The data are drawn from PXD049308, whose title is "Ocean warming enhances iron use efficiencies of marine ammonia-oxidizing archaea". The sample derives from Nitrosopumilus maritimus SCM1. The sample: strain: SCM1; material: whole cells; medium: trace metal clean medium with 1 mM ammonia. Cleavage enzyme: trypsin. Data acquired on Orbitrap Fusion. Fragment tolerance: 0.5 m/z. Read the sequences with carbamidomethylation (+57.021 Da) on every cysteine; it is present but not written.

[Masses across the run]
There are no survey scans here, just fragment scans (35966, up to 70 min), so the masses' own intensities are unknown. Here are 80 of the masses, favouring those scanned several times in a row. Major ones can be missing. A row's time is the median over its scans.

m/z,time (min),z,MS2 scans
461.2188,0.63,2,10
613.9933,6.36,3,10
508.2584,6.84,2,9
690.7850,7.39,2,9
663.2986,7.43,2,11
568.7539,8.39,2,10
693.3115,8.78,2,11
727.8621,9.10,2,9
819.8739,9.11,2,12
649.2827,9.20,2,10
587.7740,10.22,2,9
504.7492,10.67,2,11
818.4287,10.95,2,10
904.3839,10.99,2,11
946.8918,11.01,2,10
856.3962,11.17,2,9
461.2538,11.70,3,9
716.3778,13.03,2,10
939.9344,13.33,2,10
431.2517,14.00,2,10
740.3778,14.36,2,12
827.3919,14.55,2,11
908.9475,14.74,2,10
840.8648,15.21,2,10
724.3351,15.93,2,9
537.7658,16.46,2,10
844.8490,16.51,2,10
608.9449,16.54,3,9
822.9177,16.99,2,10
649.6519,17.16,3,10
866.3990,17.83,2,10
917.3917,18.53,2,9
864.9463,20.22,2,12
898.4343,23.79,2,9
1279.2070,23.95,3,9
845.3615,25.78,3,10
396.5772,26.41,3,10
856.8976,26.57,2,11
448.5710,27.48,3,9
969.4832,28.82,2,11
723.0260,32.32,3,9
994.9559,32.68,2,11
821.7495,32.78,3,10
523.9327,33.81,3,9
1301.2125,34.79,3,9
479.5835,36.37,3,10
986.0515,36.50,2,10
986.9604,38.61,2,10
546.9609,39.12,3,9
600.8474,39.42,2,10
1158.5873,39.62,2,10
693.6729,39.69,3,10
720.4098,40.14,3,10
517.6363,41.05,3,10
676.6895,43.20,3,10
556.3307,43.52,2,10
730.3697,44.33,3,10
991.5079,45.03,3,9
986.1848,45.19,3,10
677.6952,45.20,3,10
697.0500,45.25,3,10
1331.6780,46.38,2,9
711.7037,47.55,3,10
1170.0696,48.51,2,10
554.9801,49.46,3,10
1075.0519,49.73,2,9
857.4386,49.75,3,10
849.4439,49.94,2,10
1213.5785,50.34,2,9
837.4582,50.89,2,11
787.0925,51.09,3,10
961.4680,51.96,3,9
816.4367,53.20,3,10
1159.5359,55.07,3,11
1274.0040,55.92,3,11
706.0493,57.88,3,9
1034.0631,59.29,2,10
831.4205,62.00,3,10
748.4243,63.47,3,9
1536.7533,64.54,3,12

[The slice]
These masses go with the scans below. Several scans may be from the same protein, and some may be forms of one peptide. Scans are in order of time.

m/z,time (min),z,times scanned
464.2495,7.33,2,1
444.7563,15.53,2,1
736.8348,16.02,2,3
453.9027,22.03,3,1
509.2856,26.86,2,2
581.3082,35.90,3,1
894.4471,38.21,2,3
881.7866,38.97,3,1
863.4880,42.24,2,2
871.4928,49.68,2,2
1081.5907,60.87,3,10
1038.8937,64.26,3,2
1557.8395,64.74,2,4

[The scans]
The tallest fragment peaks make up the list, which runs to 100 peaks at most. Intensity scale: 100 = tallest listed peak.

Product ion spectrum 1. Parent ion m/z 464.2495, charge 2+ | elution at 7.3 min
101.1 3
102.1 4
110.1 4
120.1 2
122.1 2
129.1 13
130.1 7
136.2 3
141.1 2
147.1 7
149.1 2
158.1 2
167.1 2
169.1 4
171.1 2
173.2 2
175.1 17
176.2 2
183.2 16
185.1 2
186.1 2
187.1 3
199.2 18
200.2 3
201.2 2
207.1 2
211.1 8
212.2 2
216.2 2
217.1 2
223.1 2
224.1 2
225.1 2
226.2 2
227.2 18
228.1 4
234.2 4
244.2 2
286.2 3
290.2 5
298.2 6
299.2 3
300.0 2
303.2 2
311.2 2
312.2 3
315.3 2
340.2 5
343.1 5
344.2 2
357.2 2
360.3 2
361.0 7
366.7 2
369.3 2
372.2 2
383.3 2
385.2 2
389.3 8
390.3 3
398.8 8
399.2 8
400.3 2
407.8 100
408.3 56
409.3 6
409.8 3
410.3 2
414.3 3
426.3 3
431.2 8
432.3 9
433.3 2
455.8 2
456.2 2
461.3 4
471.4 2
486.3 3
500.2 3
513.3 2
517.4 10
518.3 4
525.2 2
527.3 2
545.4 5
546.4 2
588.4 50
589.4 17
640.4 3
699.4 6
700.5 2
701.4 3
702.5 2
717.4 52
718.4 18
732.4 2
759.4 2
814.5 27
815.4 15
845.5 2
Peptide: LPEAQVDR, 99%
Fragment annotation: 175.1 y(1), 183.2 a(2), 211.1 b(2), 290.2 y(2), 312.2 a(3), 340.2 b(3), 389.3 y(3), 407.8 y(7) 2+, 517.4 y(4), 518.3 y(4) 13C, 588.4 y(5), 589.4 y(5) 13C, 699.4 y(6)-H2O, 717.4 y(6), 718.4 y(6) 13C, 814.5 y(7), 815.4 y(7) 13C

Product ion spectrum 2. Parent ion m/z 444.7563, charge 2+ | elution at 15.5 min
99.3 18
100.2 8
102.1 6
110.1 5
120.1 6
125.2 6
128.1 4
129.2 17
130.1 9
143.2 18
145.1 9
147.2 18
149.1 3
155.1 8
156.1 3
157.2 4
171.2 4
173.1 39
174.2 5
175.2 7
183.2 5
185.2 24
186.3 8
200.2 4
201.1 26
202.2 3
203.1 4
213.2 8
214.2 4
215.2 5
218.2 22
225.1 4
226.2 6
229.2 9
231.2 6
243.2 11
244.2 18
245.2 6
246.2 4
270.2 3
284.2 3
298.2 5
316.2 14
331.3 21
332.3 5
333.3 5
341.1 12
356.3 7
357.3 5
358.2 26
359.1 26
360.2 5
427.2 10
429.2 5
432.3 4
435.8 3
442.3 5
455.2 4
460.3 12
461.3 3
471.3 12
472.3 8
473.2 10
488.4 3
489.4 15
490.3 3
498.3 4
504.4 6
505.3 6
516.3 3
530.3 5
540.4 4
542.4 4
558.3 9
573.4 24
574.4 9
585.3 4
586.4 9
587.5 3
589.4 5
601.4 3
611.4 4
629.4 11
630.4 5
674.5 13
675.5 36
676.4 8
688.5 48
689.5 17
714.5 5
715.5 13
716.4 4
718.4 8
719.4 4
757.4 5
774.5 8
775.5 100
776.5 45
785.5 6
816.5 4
Peptide: LSDLELAK, 99%
Fragment annotation: 129.2 y(1)-H2O, 147.2 y(1), 173.1 a(2), 183.2 b(2)-H2O, 200.2 y(2)-H2O, 201.1 b(2), 218.2 y(2), 298.2 b(3)-H2O, 316.2 b(3), 331.3 y(3), 442.3 y(4)-H2O, 460.3 y(4), 461.3 y(4) 13C, 540.4 b(5)-H2O, 558.3 b(5), 573.4 y(5), 574.4 y(5) 13C, 688.5 y(6), 689.5 y(6) 13C, 757.4 y(7)-H2O, 775.5 y(7), 776.5 y(7) 13C

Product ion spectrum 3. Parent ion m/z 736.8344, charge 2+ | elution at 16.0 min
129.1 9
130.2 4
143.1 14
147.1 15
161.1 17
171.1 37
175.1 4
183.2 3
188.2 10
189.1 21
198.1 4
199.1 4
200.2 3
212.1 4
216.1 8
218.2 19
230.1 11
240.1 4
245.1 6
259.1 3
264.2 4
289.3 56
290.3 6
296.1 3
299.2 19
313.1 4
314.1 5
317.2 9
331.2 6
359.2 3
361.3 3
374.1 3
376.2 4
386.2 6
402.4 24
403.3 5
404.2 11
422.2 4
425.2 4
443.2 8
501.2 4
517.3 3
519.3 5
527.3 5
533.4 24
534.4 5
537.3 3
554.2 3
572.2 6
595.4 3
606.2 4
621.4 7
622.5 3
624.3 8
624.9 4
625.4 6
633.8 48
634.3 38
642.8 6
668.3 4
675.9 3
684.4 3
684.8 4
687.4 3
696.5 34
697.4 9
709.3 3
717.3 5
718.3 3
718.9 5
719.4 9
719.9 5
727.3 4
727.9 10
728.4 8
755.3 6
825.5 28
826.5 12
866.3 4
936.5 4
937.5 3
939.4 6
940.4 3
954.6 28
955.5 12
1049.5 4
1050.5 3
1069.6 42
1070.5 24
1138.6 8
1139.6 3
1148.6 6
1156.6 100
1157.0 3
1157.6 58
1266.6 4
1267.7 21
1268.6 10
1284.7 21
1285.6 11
Peptide: STQSDEEYMIAAK, 99%
Fragment annotation: 129.1 y(1)-H2O, 147.1 y(1), 161.1 a(2), 171.1 b(2)-H2O, 189.1 b(2), 218.2 y(2), 289.3 y(3) or a(3), 299.2 b(3)-H2O, 317.2 b(3), 376.2 a(4), 386.2 b(4)-H2O, 402.4 y(4), 403.3 y(4) 13C, 404.2 b(4), 501.2 b(5)-H2O, 519.3 b(5), 533.4 y(5), 534.4 y(5) 13C, 633.8 y(11)-H2O 2+, 642.8 y(11) 2+, 696.5 y(6), 697.4 y(6) 13C, 727.9 parent-H2O 2+, 825.5 y(7), 826.5 y(7) 13C, 936.5 y(8)-H2O, 954.6 y(8), 955.5 y(8) 13C, 1069.6 y(9), 1070.5 y(9) 13C, 1138.6 y(10)-H2O, 1156.6 y(10), 1266.6 y(11)-H2O, 1267.7 y(11)-NH3, 1268.6 y(11)-NH3 13C, 1284.7 y(11), 1285.6 y(11) 13C

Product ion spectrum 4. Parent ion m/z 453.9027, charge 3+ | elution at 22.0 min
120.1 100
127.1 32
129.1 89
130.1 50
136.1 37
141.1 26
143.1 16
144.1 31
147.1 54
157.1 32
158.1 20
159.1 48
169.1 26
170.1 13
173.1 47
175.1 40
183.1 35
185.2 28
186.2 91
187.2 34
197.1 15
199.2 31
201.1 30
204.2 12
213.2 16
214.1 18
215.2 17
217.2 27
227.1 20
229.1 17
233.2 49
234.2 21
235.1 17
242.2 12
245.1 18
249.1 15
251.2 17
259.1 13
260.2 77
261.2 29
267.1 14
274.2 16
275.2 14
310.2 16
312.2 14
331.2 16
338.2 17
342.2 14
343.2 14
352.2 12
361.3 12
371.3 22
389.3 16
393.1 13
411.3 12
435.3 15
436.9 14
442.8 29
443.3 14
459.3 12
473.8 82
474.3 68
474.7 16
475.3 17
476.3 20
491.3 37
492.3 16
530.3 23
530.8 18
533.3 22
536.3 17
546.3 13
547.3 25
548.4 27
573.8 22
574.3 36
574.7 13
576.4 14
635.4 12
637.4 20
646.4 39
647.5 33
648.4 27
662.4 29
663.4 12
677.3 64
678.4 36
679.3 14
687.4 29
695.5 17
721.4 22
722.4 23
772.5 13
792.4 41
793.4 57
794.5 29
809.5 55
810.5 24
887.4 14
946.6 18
Peptide: NVSIHGDTFELK, 99%
Fragment annotation: 120.1 F immonium, 129.1 y(1)-H2O, 147.1 y(1), 186.2 a(2), 214.1 b(2), 260.2 y(2), 389.3 y(3), 473.8 y(8) 2+, 530.3 y(9) 2+, 533.3 b(5)-H2O, 536.3 y(4), 574.3 y(10) 2+, 637.4 y(5), 809.5 y(7), 810.5 y(7) 13C, 946.6 y(8)

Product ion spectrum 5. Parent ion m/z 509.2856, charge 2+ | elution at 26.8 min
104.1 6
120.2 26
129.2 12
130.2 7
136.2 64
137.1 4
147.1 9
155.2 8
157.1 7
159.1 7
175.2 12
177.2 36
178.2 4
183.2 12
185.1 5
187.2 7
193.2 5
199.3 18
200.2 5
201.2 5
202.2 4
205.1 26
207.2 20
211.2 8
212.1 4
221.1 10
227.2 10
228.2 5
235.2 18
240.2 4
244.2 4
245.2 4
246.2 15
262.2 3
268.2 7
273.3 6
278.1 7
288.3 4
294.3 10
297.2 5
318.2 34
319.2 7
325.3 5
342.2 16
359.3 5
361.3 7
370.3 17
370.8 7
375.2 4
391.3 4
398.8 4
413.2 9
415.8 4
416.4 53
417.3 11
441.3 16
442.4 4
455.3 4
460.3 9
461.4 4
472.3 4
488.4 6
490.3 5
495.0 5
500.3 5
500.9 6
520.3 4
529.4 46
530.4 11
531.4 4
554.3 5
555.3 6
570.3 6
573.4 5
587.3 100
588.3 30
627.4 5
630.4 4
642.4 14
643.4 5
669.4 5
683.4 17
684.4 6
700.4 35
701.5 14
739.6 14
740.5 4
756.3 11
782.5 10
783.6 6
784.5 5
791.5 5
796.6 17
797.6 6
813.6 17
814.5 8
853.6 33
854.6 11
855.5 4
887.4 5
Peptide: GFIIPEDVK, 99%
Fragment annotation: 120.2 F immonium, 129.2 y(1)-H2O, 147.1 y(1), 177.2 a(2), 187.2 b(2)-H2O, 205.1 b(2), 246.2 y(2), 294.3 y(5) 2+, 318.2 b(3), 361.3 y(3), 413.2 b(4)-H2O, 472.3 y(4)-H2O, 490.3 y(4), 570.3 y(5)-NH3, 587.3 y(5), 588.3 y(5) 13C, 683.4 y(6)-NH3, 684.4 y(6)-NH3 13C, 700.4 y(6), 701.5 y(6) 13C, 813.6 y(7), 814.5 y(7) 13C, 853.6 b(8)-H2O, 854.6 b(8)-H2O 13C

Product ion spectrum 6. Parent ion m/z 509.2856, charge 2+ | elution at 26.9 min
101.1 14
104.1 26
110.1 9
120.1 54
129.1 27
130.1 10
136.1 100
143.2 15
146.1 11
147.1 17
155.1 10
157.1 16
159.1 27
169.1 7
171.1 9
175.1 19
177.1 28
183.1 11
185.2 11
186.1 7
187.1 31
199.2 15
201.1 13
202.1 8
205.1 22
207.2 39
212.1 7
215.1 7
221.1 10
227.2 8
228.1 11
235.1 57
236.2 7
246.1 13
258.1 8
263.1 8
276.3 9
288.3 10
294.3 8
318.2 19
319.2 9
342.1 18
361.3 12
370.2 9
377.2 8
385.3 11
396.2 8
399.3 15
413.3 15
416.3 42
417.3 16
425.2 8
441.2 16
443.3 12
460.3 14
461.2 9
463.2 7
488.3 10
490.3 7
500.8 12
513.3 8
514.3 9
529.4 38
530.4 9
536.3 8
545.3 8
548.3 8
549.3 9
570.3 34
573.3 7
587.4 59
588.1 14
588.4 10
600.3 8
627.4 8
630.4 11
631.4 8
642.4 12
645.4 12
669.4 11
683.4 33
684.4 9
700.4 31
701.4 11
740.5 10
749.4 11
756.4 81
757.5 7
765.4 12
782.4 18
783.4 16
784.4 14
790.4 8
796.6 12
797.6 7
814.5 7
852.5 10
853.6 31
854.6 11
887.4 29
The same precursor as scan 5 and at about the same time. Shared peaks include scan 5's b(3), y(1), y(2), y(3), y(4), y(5), y(5) 2+ and y(6).
Peptide: GFIIPEDVK, 99%
Fragment annotation: 120.1 F immonium, 129.1 y(1)-H2O, 147.1 y(1), 177.1 a(2), 187.1 b(2)-H2O, 205.1 b(2), 246.1 y(2), 294.3 y(5) 2+, 318.2 b(3), 361.3 y(3), 413.3 b(4)-H2O, 490.3 y(4), 570.3 y(5)-NH3, 587.4 y(5), 683.4 y(6)-NH3, 684.4 y(6)-NH3 13C, 700.4 y(6), 701.4 y(6) 13C

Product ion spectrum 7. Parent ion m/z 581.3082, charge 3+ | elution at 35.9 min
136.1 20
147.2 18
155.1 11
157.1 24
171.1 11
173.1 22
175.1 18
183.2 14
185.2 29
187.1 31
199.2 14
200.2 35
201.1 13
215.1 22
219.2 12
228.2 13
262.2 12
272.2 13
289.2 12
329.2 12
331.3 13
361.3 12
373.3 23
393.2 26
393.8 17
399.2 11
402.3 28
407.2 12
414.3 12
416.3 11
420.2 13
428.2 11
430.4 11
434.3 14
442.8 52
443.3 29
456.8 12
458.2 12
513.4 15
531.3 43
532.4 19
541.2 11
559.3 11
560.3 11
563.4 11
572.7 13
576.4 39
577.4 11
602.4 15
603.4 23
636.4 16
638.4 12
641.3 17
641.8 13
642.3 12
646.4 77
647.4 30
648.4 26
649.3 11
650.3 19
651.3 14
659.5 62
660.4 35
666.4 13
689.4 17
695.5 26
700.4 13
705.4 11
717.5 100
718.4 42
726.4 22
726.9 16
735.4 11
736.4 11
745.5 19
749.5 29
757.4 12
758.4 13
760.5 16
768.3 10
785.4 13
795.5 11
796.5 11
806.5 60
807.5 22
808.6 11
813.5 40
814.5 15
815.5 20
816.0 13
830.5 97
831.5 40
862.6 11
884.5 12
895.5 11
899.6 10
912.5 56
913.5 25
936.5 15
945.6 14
Peptide: GPIFHNFVLADEINR, 99%
Fragment annotation: 155.1 b(2), 175.1 y(1), 272.2 y(2)-NH3, 289.2 y(2), 402.3 y(3), 513.4 b(9) 2+ or y(4)-H2O, 531.3 y(4), 532.4 y(4) 13C, 646.4 y(5), 647.4 y(5) 13C, 666.4 b(6), 700.4 y(6)-NH3, 717.5 y(6), 718.4 y(6) 13C, 813.5 b(7), 814.5 b(7) 13C, 830.5 y(7), 831.5 y(7) 13C, 912.5 b(8), 913.5 b(8) 13C

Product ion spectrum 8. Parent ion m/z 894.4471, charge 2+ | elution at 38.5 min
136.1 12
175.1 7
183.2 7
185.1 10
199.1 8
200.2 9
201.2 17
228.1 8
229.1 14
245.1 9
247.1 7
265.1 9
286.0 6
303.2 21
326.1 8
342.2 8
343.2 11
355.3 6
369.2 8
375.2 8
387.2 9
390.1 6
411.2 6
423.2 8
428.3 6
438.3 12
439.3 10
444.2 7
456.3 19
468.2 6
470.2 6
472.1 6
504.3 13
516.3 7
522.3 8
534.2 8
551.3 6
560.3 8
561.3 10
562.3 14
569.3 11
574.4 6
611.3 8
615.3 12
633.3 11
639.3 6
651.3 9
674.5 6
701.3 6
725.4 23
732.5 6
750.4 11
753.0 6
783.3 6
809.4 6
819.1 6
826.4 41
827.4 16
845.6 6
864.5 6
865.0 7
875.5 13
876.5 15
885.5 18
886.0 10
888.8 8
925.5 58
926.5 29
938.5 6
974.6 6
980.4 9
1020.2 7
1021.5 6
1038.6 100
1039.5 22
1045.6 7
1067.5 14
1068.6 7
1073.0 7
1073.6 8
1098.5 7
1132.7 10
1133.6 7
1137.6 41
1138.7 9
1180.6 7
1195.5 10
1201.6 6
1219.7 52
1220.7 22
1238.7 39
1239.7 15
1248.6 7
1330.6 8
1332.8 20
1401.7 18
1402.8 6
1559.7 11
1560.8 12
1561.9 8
Peptide: VEGTYTVIVTYGSENR, 99%
Fragment annotation: 136.1 Y immonium, 175.1 y(1), 201.2 a(2), 229.1 b(2), 286.0 b(3), 369.2 b(4)-H2O, 387.2 b(4), 522.3 a(5), 562.3 y(5), 569.3 y(10) 2+, 633.3 b(6)-H2O, 651.3 b(6), 725.4 y(6), 732.5 b(7)-H2O, 750.4 b(7), 809.4 y(7)-NH3, 826.4 y(7), 827.4 y(7) 13C, 885.5 parent-H2O 2+, 925.5 y(8), 926.5 y(8) 13C, 1021.5 y(9)-NH3, 1038.6 y(9), 1039.5 y(9) 13C, 1045.6 b(10)-H2O, 1137.6 y(10), 1138.7 y(10) 13C, 1238.7 y(11), 1239.7 y(11) 13C, 1401.7 y(12), 1402.8 y(12) 13C, 1559.7 y(14), 1560.8 y(14) 13C

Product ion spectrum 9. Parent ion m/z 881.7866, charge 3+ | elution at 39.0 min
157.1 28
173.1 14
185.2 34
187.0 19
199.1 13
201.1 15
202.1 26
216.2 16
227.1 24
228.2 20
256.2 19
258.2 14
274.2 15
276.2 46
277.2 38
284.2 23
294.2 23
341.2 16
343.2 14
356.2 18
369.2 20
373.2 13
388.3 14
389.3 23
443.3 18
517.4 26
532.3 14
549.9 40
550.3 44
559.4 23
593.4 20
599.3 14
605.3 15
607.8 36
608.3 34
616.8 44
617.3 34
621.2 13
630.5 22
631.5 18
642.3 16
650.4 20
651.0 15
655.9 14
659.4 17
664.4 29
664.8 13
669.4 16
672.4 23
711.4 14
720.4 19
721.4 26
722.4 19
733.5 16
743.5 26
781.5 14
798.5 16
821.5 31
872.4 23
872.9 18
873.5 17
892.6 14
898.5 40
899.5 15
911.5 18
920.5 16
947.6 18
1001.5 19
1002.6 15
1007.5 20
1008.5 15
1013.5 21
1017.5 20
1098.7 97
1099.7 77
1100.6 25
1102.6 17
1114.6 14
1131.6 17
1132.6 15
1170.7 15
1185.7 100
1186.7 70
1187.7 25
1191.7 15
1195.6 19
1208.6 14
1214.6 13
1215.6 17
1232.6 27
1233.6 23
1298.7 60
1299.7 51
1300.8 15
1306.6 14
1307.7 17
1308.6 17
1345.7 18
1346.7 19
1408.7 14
Peptide: NSSEQEDKVNTIISPEEILEIQK, 99%
Fragment annotation: 202.1 b(2), 258.2 y(2)-NH3, 388.3 y(3), 517.4 y(4), 549.9 y(9) 2+, 593.4 y(10) 2+, 607.8 b(11)-H2O 2+, 616.8 b(11) 2+, 630.5 y(5), 664.4 b(12)-H2O 2+, 743.5 y(6), 872.4 y(7), 1001.5 y(8), 1002.6 y(8) 13C, 1007.5 b(18) 2+, 1017.5 b(9), 1098.7 y(9), 1099.7 y(9) 13C, 1131.6 b(10), 1132.6 b(10) 13C, 1185.7 y(10), 1186.7 y(10) 13C, 1214.6 b(11)-H2O, 1232.6 b(11), 1233.6 b(11) 13C, 1298.7 y(11), 1299.7 y(11) 13C, 1345.7 b(12), 1346.7 b(12) 13C

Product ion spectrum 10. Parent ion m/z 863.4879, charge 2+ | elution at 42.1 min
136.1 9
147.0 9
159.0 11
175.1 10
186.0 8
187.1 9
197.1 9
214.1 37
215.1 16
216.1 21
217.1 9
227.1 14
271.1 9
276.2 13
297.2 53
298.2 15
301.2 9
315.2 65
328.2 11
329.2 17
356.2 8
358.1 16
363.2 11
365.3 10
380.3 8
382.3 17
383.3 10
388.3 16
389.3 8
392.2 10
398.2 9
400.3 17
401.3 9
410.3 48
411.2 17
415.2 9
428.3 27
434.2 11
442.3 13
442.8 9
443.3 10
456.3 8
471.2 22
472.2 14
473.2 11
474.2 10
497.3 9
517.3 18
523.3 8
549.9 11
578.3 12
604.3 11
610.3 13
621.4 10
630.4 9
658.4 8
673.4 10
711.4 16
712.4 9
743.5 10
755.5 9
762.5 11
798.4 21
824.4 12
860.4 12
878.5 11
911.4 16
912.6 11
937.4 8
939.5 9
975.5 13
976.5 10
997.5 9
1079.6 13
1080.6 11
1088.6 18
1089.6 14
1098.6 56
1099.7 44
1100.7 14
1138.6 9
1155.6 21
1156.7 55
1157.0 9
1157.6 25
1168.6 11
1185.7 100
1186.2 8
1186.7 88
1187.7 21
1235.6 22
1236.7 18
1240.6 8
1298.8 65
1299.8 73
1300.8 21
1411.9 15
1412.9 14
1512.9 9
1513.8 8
Compared with scan 9, the neutral mass is about 917.38 Da lighter. Shared peaks include scan 9's y(3), y(4), y(5), y(6), y(9), y(9) 2+, y(10) and y(11). Moved by the same mass: that scan's b(10) to 214.1 (b(2) here), b(11) to 315.2 (b(3) here), b(12) to 428.3 (b(4) here).
Peptide: VNTIISPEEILEIQK, 99%
Fragment annotation: 147.0 y(1), 197.1 b(2)-NH3, 214.1 b(2), 297.2 b(3)-H2O, 315.2 b(3), 388.3 y(3), 400.3 a(4), 410.3 b(4)-H2O, 428.3 b(4), 517.3 y(4), 523.3 b(5)-H2O, 549.9 y(9) 2+, 610.3 b(6)-H2O, 630.4 y(5), 743.5 y(6), 1079.6 b(10)-NH3, 1098.6 y(9), 1099.7 y(9) 13C, 1168.6 y(10)-NH3, 1185.7 y(10), 1298.8 y(11), 1411.9 y(12), 1412.9 y(12) 13C, 1512.9 y(13), 1513.8 y(13) 13C

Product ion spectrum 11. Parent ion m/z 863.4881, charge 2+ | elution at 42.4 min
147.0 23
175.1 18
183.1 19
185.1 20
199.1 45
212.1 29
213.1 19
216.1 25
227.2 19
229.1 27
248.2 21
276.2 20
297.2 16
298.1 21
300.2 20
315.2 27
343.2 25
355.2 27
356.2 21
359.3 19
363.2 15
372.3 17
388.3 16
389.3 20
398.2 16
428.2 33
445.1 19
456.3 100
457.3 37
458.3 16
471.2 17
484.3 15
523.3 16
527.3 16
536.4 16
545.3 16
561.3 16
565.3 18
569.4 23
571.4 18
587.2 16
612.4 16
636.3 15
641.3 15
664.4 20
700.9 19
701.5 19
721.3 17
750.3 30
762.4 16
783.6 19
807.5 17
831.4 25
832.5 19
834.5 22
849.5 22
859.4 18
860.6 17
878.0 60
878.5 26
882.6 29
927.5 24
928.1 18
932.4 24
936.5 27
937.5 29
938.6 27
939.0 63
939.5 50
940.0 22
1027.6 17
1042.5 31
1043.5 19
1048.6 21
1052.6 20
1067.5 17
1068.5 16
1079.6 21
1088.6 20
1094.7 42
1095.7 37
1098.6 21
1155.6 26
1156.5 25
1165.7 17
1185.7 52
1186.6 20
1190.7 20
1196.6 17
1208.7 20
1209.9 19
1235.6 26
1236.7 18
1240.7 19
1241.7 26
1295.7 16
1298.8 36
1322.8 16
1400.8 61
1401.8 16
Same precursor as scan 10 and at about the same time. The peaks in common include scan 10's b(3), b(4), y(1), y(3), y(9), y(10) and y(11).
Peptide: VNTIISPEEILEIQK, 90%
Fragment annotation: 147.0 y(1), 297.2 b(3)-H2O, 298.1 b(3)-NH3, 315.2 b(3), 388.3 y(3), 428.2 b(4), 523.3 b(5)-H2O, 612.4 y(5)-H2O, 1079.6 b(10)-NH3, 1098.6 y(9), 1185.7 y(10), 1186.6 y(10) 13C, 1298.8 y(11)

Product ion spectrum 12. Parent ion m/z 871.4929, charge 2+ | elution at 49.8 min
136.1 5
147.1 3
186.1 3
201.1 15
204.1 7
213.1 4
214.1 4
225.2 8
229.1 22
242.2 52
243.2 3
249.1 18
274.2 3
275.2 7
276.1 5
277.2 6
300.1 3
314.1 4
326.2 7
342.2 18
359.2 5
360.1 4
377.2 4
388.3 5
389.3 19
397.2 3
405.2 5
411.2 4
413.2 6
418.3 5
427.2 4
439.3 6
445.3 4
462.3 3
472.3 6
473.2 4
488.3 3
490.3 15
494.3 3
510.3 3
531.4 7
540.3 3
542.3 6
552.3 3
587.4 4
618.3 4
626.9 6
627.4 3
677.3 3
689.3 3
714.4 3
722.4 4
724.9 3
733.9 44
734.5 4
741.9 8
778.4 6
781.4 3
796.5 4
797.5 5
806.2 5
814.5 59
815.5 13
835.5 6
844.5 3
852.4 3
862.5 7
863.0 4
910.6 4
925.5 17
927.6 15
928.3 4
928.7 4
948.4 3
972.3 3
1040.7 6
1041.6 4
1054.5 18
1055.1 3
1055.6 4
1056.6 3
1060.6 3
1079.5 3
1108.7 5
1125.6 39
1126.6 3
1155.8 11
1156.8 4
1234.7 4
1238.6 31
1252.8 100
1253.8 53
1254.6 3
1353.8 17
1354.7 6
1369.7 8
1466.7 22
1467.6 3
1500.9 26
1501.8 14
Peptide: IQFTPDLLPADILGTK, 98%
Fragment annotation: 147.1 y(1), 225.2 b(2)-NH3, 242.2 b(2), 389.3 b(3), 418.3 y(4), 462.3 a(4), 472.3 b(4)-H2O, 490.3 b(4), 531.4 y(5), 587.4 b(5), 626.9 y(12) 2+, 796.5 y(8)-H2O, 814.5 y(8), 815.5 b(7), 927.6 y(9), 1040.7 y(10), 1041.6 y(10) 13C, 1155.8 y(11), 1156.8 y(11) 13C, 1234.7 y(12)-H2O, 1252.8 y(12), 1253.8 y(12) 13C, 1353.8 y(13), 1354.7 y(13) 13C, 1500.9 y(14), 1501.8 y(14) 13C

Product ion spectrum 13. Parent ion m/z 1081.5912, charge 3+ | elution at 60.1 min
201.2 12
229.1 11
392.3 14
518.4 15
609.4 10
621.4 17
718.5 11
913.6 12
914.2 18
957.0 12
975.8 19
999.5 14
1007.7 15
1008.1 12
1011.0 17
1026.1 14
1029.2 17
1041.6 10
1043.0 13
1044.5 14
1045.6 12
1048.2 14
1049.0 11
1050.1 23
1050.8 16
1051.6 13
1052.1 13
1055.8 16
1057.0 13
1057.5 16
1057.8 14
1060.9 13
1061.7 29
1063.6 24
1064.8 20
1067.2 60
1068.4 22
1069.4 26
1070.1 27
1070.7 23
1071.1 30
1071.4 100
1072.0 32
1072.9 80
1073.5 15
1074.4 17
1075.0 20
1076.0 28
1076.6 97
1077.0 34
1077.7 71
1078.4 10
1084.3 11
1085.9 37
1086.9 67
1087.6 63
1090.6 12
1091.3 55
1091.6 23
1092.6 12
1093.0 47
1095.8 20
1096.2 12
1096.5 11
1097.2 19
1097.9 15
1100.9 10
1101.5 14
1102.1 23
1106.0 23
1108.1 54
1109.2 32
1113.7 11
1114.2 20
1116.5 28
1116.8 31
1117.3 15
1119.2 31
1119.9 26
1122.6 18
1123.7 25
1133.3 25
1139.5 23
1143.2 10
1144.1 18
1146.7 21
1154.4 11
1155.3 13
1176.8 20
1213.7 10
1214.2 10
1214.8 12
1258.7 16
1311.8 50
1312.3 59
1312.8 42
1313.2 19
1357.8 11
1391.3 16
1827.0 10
Peptide: DLYAGTPVSLIVTSPNGSIVAIDQITVGADKK, 90%
Fragment annotation: 201.2 a(2), 229.1 b(2), 392.3 b(3), 518.4 y(5), 621.4 b(6), 718.5 y(7) or b(7), 913.6 y(18) 2+, 957.0 y(19) 2+, 999.5 b(10)-H2O, 1007.7 y(20) 2+, 1057.5 y(21) 2+ or y(10)-NH3, 1074.4 y(10), 1113.7 y(22) 2+, 1213.7 y(24) 2+, 1258.7 y(12), 1311.8 y(26) 2+, 1357.8 y(13)

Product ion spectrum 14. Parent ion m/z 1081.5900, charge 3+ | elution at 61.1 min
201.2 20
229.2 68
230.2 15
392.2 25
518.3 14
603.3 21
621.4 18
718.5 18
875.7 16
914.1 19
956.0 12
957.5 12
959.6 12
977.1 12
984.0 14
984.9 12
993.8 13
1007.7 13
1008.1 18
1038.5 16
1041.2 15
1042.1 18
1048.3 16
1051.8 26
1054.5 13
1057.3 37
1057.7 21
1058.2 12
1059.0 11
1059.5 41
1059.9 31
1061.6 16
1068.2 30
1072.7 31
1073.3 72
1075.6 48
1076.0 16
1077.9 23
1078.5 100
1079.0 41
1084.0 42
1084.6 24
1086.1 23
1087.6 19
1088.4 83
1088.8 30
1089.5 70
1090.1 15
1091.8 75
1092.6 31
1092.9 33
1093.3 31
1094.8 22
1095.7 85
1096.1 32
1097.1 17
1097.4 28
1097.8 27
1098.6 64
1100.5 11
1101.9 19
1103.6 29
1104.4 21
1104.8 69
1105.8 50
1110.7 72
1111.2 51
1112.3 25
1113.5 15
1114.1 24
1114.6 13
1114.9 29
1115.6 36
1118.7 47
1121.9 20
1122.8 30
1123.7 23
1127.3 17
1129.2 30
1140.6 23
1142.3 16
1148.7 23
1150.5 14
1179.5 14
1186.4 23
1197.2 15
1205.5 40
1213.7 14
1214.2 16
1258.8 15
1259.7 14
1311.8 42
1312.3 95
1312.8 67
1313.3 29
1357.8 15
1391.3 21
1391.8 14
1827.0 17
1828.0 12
The same precursor as scan 13. Recurring here: scan 13's b(6), y(5), y(12), y(13), y(20) 2+, y(22) 2+, y(24) 2+ and y(26) 2+.
Peptide: DLYAGTPVSLIVTSPNGSIVAIDQITVGADKK, 90%
Fragment annotation: 201.2 a(2), 229.2 b(2), 392.2 b(3), 518.3 y(5), 603.3 b(6)-H2O, 621.4 b(6), 718.5 y(7), 959.6 y(9), 984.0 b(20)-H2O 2+, 1007.7 y(20) 2+, 1057.3 y(21) 2+, 1075.6 parent-H2O 3+, 1114.1 y(22) 2+, 1213.7 y(24) 2+, 1258.8 y(12), 1259.7 y(12) 13C, 1311.8 y(26) 2+, 1312.8 b(13)-H2O, 1357.8 y(13), 1391.8 b(28) 2+

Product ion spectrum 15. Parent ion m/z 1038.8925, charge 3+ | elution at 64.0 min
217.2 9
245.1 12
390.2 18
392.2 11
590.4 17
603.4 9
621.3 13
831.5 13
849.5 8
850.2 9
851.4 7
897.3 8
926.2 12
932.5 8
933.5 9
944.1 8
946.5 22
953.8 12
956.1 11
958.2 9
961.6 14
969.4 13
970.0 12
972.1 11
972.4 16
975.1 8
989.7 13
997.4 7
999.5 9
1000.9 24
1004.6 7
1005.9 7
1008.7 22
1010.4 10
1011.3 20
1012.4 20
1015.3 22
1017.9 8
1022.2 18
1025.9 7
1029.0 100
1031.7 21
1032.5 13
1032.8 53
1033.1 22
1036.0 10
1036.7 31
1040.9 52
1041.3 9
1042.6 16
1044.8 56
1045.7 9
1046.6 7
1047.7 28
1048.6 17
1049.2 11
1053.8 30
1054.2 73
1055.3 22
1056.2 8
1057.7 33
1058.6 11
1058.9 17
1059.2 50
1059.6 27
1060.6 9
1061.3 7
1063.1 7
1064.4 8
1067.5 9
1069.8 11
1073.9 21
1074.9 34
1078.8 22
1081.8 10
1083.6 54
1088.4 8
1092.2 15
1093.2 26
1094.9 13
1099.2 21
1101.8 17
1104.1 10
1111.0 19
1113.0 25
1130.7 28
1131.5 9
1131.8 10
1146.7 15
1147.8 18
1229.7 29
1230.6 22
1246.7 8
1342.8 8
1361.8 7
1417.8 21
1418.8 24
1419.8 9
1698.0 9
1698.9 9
Compared with scan 14, this peptide measures about 128.09 Da lighter. The peaks in common include that scan's b(3) and b(6). Moved by the same mass: that scan's y(5) to 390.2 (y(4) here), y(7) to 590.4 (y(6) here), y(9) to 831.5 (y(8) here).
Peptide: DLYAGTPVSLIVTSPNGSIVAIDQITVGADK, 90%
Fragment annotation: 245.1 y(2)-NH3 or y(5) 2+, 390.2 y(4), 392.2 b(3), 590.4 y(6), 603.4 b(6)-H2O, 621.3 b(6), 831.5 y(8), 849.5 y(17) 2+, 946.5 y(9), 999.5 b(10)-H2O, 1029.0 b(21) 2+, 1032.8 parent-H2O 3+, 1042.6 y(10)-NH3, 1059.6 y(10), 1060.6 y(10) 13C, 1130.7 y(11) or b(11), 1229.7 y(12) or b(12), 1342.8 y(13), 1417.8 b(14), 1698.0 y(17), 1698.9 y(17) 13C

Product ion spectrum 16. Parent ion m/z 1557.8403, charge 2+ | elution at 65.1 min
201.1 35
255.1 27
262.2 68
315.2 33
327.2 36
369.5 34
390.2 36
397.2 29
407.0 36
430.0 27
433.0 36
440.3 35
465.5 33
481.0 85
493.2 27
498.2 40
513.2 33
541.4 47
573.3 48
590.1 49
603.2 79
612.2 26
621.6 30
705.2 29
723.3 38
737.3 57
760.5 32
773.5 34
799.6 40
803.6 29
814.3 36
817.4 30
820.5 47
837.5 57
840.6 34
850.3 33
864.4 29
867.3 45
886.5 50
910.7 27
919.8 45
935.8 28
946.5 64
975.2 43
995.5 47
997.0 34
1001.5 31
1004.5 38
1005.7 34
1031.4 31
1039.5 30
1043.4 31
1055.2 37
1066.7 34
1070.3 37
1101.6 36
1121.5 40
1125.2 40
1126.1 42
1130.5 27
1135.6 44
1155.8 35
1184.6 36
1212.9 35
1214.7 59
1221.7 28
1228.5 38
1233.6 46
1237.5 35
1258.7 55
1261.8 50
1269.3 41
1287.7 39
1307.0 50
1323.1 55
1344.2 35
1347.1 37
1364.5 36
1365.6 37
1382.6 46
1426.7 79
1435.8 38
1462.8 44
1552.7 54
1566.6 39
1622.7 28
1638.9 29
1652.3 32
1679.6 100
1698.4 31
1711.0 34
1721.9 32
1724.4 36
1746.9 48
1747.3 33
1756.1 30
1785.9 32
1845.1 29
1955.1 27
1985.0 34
Same neutral mass as scan 15, in a different charge state. Shared peaks include scan 15's b(6), y(4), y(6) and y(9).
Peptide: DLYAGTPVSLIVTSPNGSIVAIDQITVGADK, 90%
Fragment annotation: 201.1 a(2), 262.2 y(2), 390.2 y(4), 590.1 y(6), 603.2 b(6)-H2O, 621.6 b(6), 817.4 b(8), 886.5 b(9)-H2O, 946.5 y(9), 1130.5 y(11) or b(11), 1985.0 y(20)

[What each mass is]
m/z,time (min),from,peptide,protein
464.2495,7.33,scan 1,LPEAQVDR,ATPase associated with various cellular activities AAA_3 (A9A1M4)
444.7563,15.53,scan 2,LSDLELAK,Pyruvate carboxyltransferase (A9A1R9)
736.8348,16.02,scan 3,STQSDEEYMIAAK,Pyruvate carboxyltransferase (A9A1R9)
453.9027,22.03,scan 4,NVSIHGDTFELK,ATPase associated with various cellular activities AAA_3 (A9A1M4)
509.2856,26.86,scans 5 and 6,GFIIPEDVK,ATPase associated with various cellular activities AAA_3 (A9A1M4)
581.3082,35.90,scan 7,GPIFHNFVLADEINR,ATPase associated with various cellular activities AAA_3 (A9A1M4)
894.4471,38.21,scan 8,VEGTYTVIVTYGSENR,PEFG-CTERM sorting domain-containing protein (A9A457)
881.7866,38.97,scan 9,NSSEQEDKVNTIISPEEILEIQK,ATPase associated with various cellular activities AAA_3 (A9A1M4)
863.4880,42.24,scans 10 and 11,VNTIISPEEILEIQK,ATPase associated with various cellular activities AAA_3 (A9A1M4)
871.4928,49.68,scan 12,IQFTPDLLPADILGTK,ATPase associated with various cellular activities AAA_3 (A9A1M4)
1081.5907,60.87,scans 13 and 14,DLYAGTPVSLIVTSPNGSIVAIDQITVGADKK,PEFG-CTERM sorting domain-containing protein (A9A457)
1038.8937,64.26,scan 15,DLYAGTPVSLIVTSPNGSIVAIDQITVGADK,PEFG-CTERM sorting domain-containing protein (A9A457)
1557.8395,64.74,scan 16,DLYAGTPVSLIVTSPNGSIVAIDQITVGADK,PEFG-CTERM sorting domain-containing protein (A9A457)

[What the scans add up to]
- Scans 1, 4, 5, 6, 7, 9, 10, 11 and 12: 7 peptides of ATPase associated with various cellular activities AAA_3 (Nmar_1643, A9A1M4). These scans cover residues 90-105, 119-133, 150-161, 181-188, 210-232 and 294-302 of its 340 residues.
- Scans 2 and 3: 2 peptides of Pyruvate carboxyltransferase (Nmar_0140, A9A1R9). These scans cover residues 61-73 and 92-99 of its 352 residues.
- Scans 8, 13, 14, 15 and 16: 3 peptides of PEFG-CTERM sorting domain-containing protein (Nmar_0345, A9A457). These scans cover residues 54-85 and 98-113 of its 279 residues.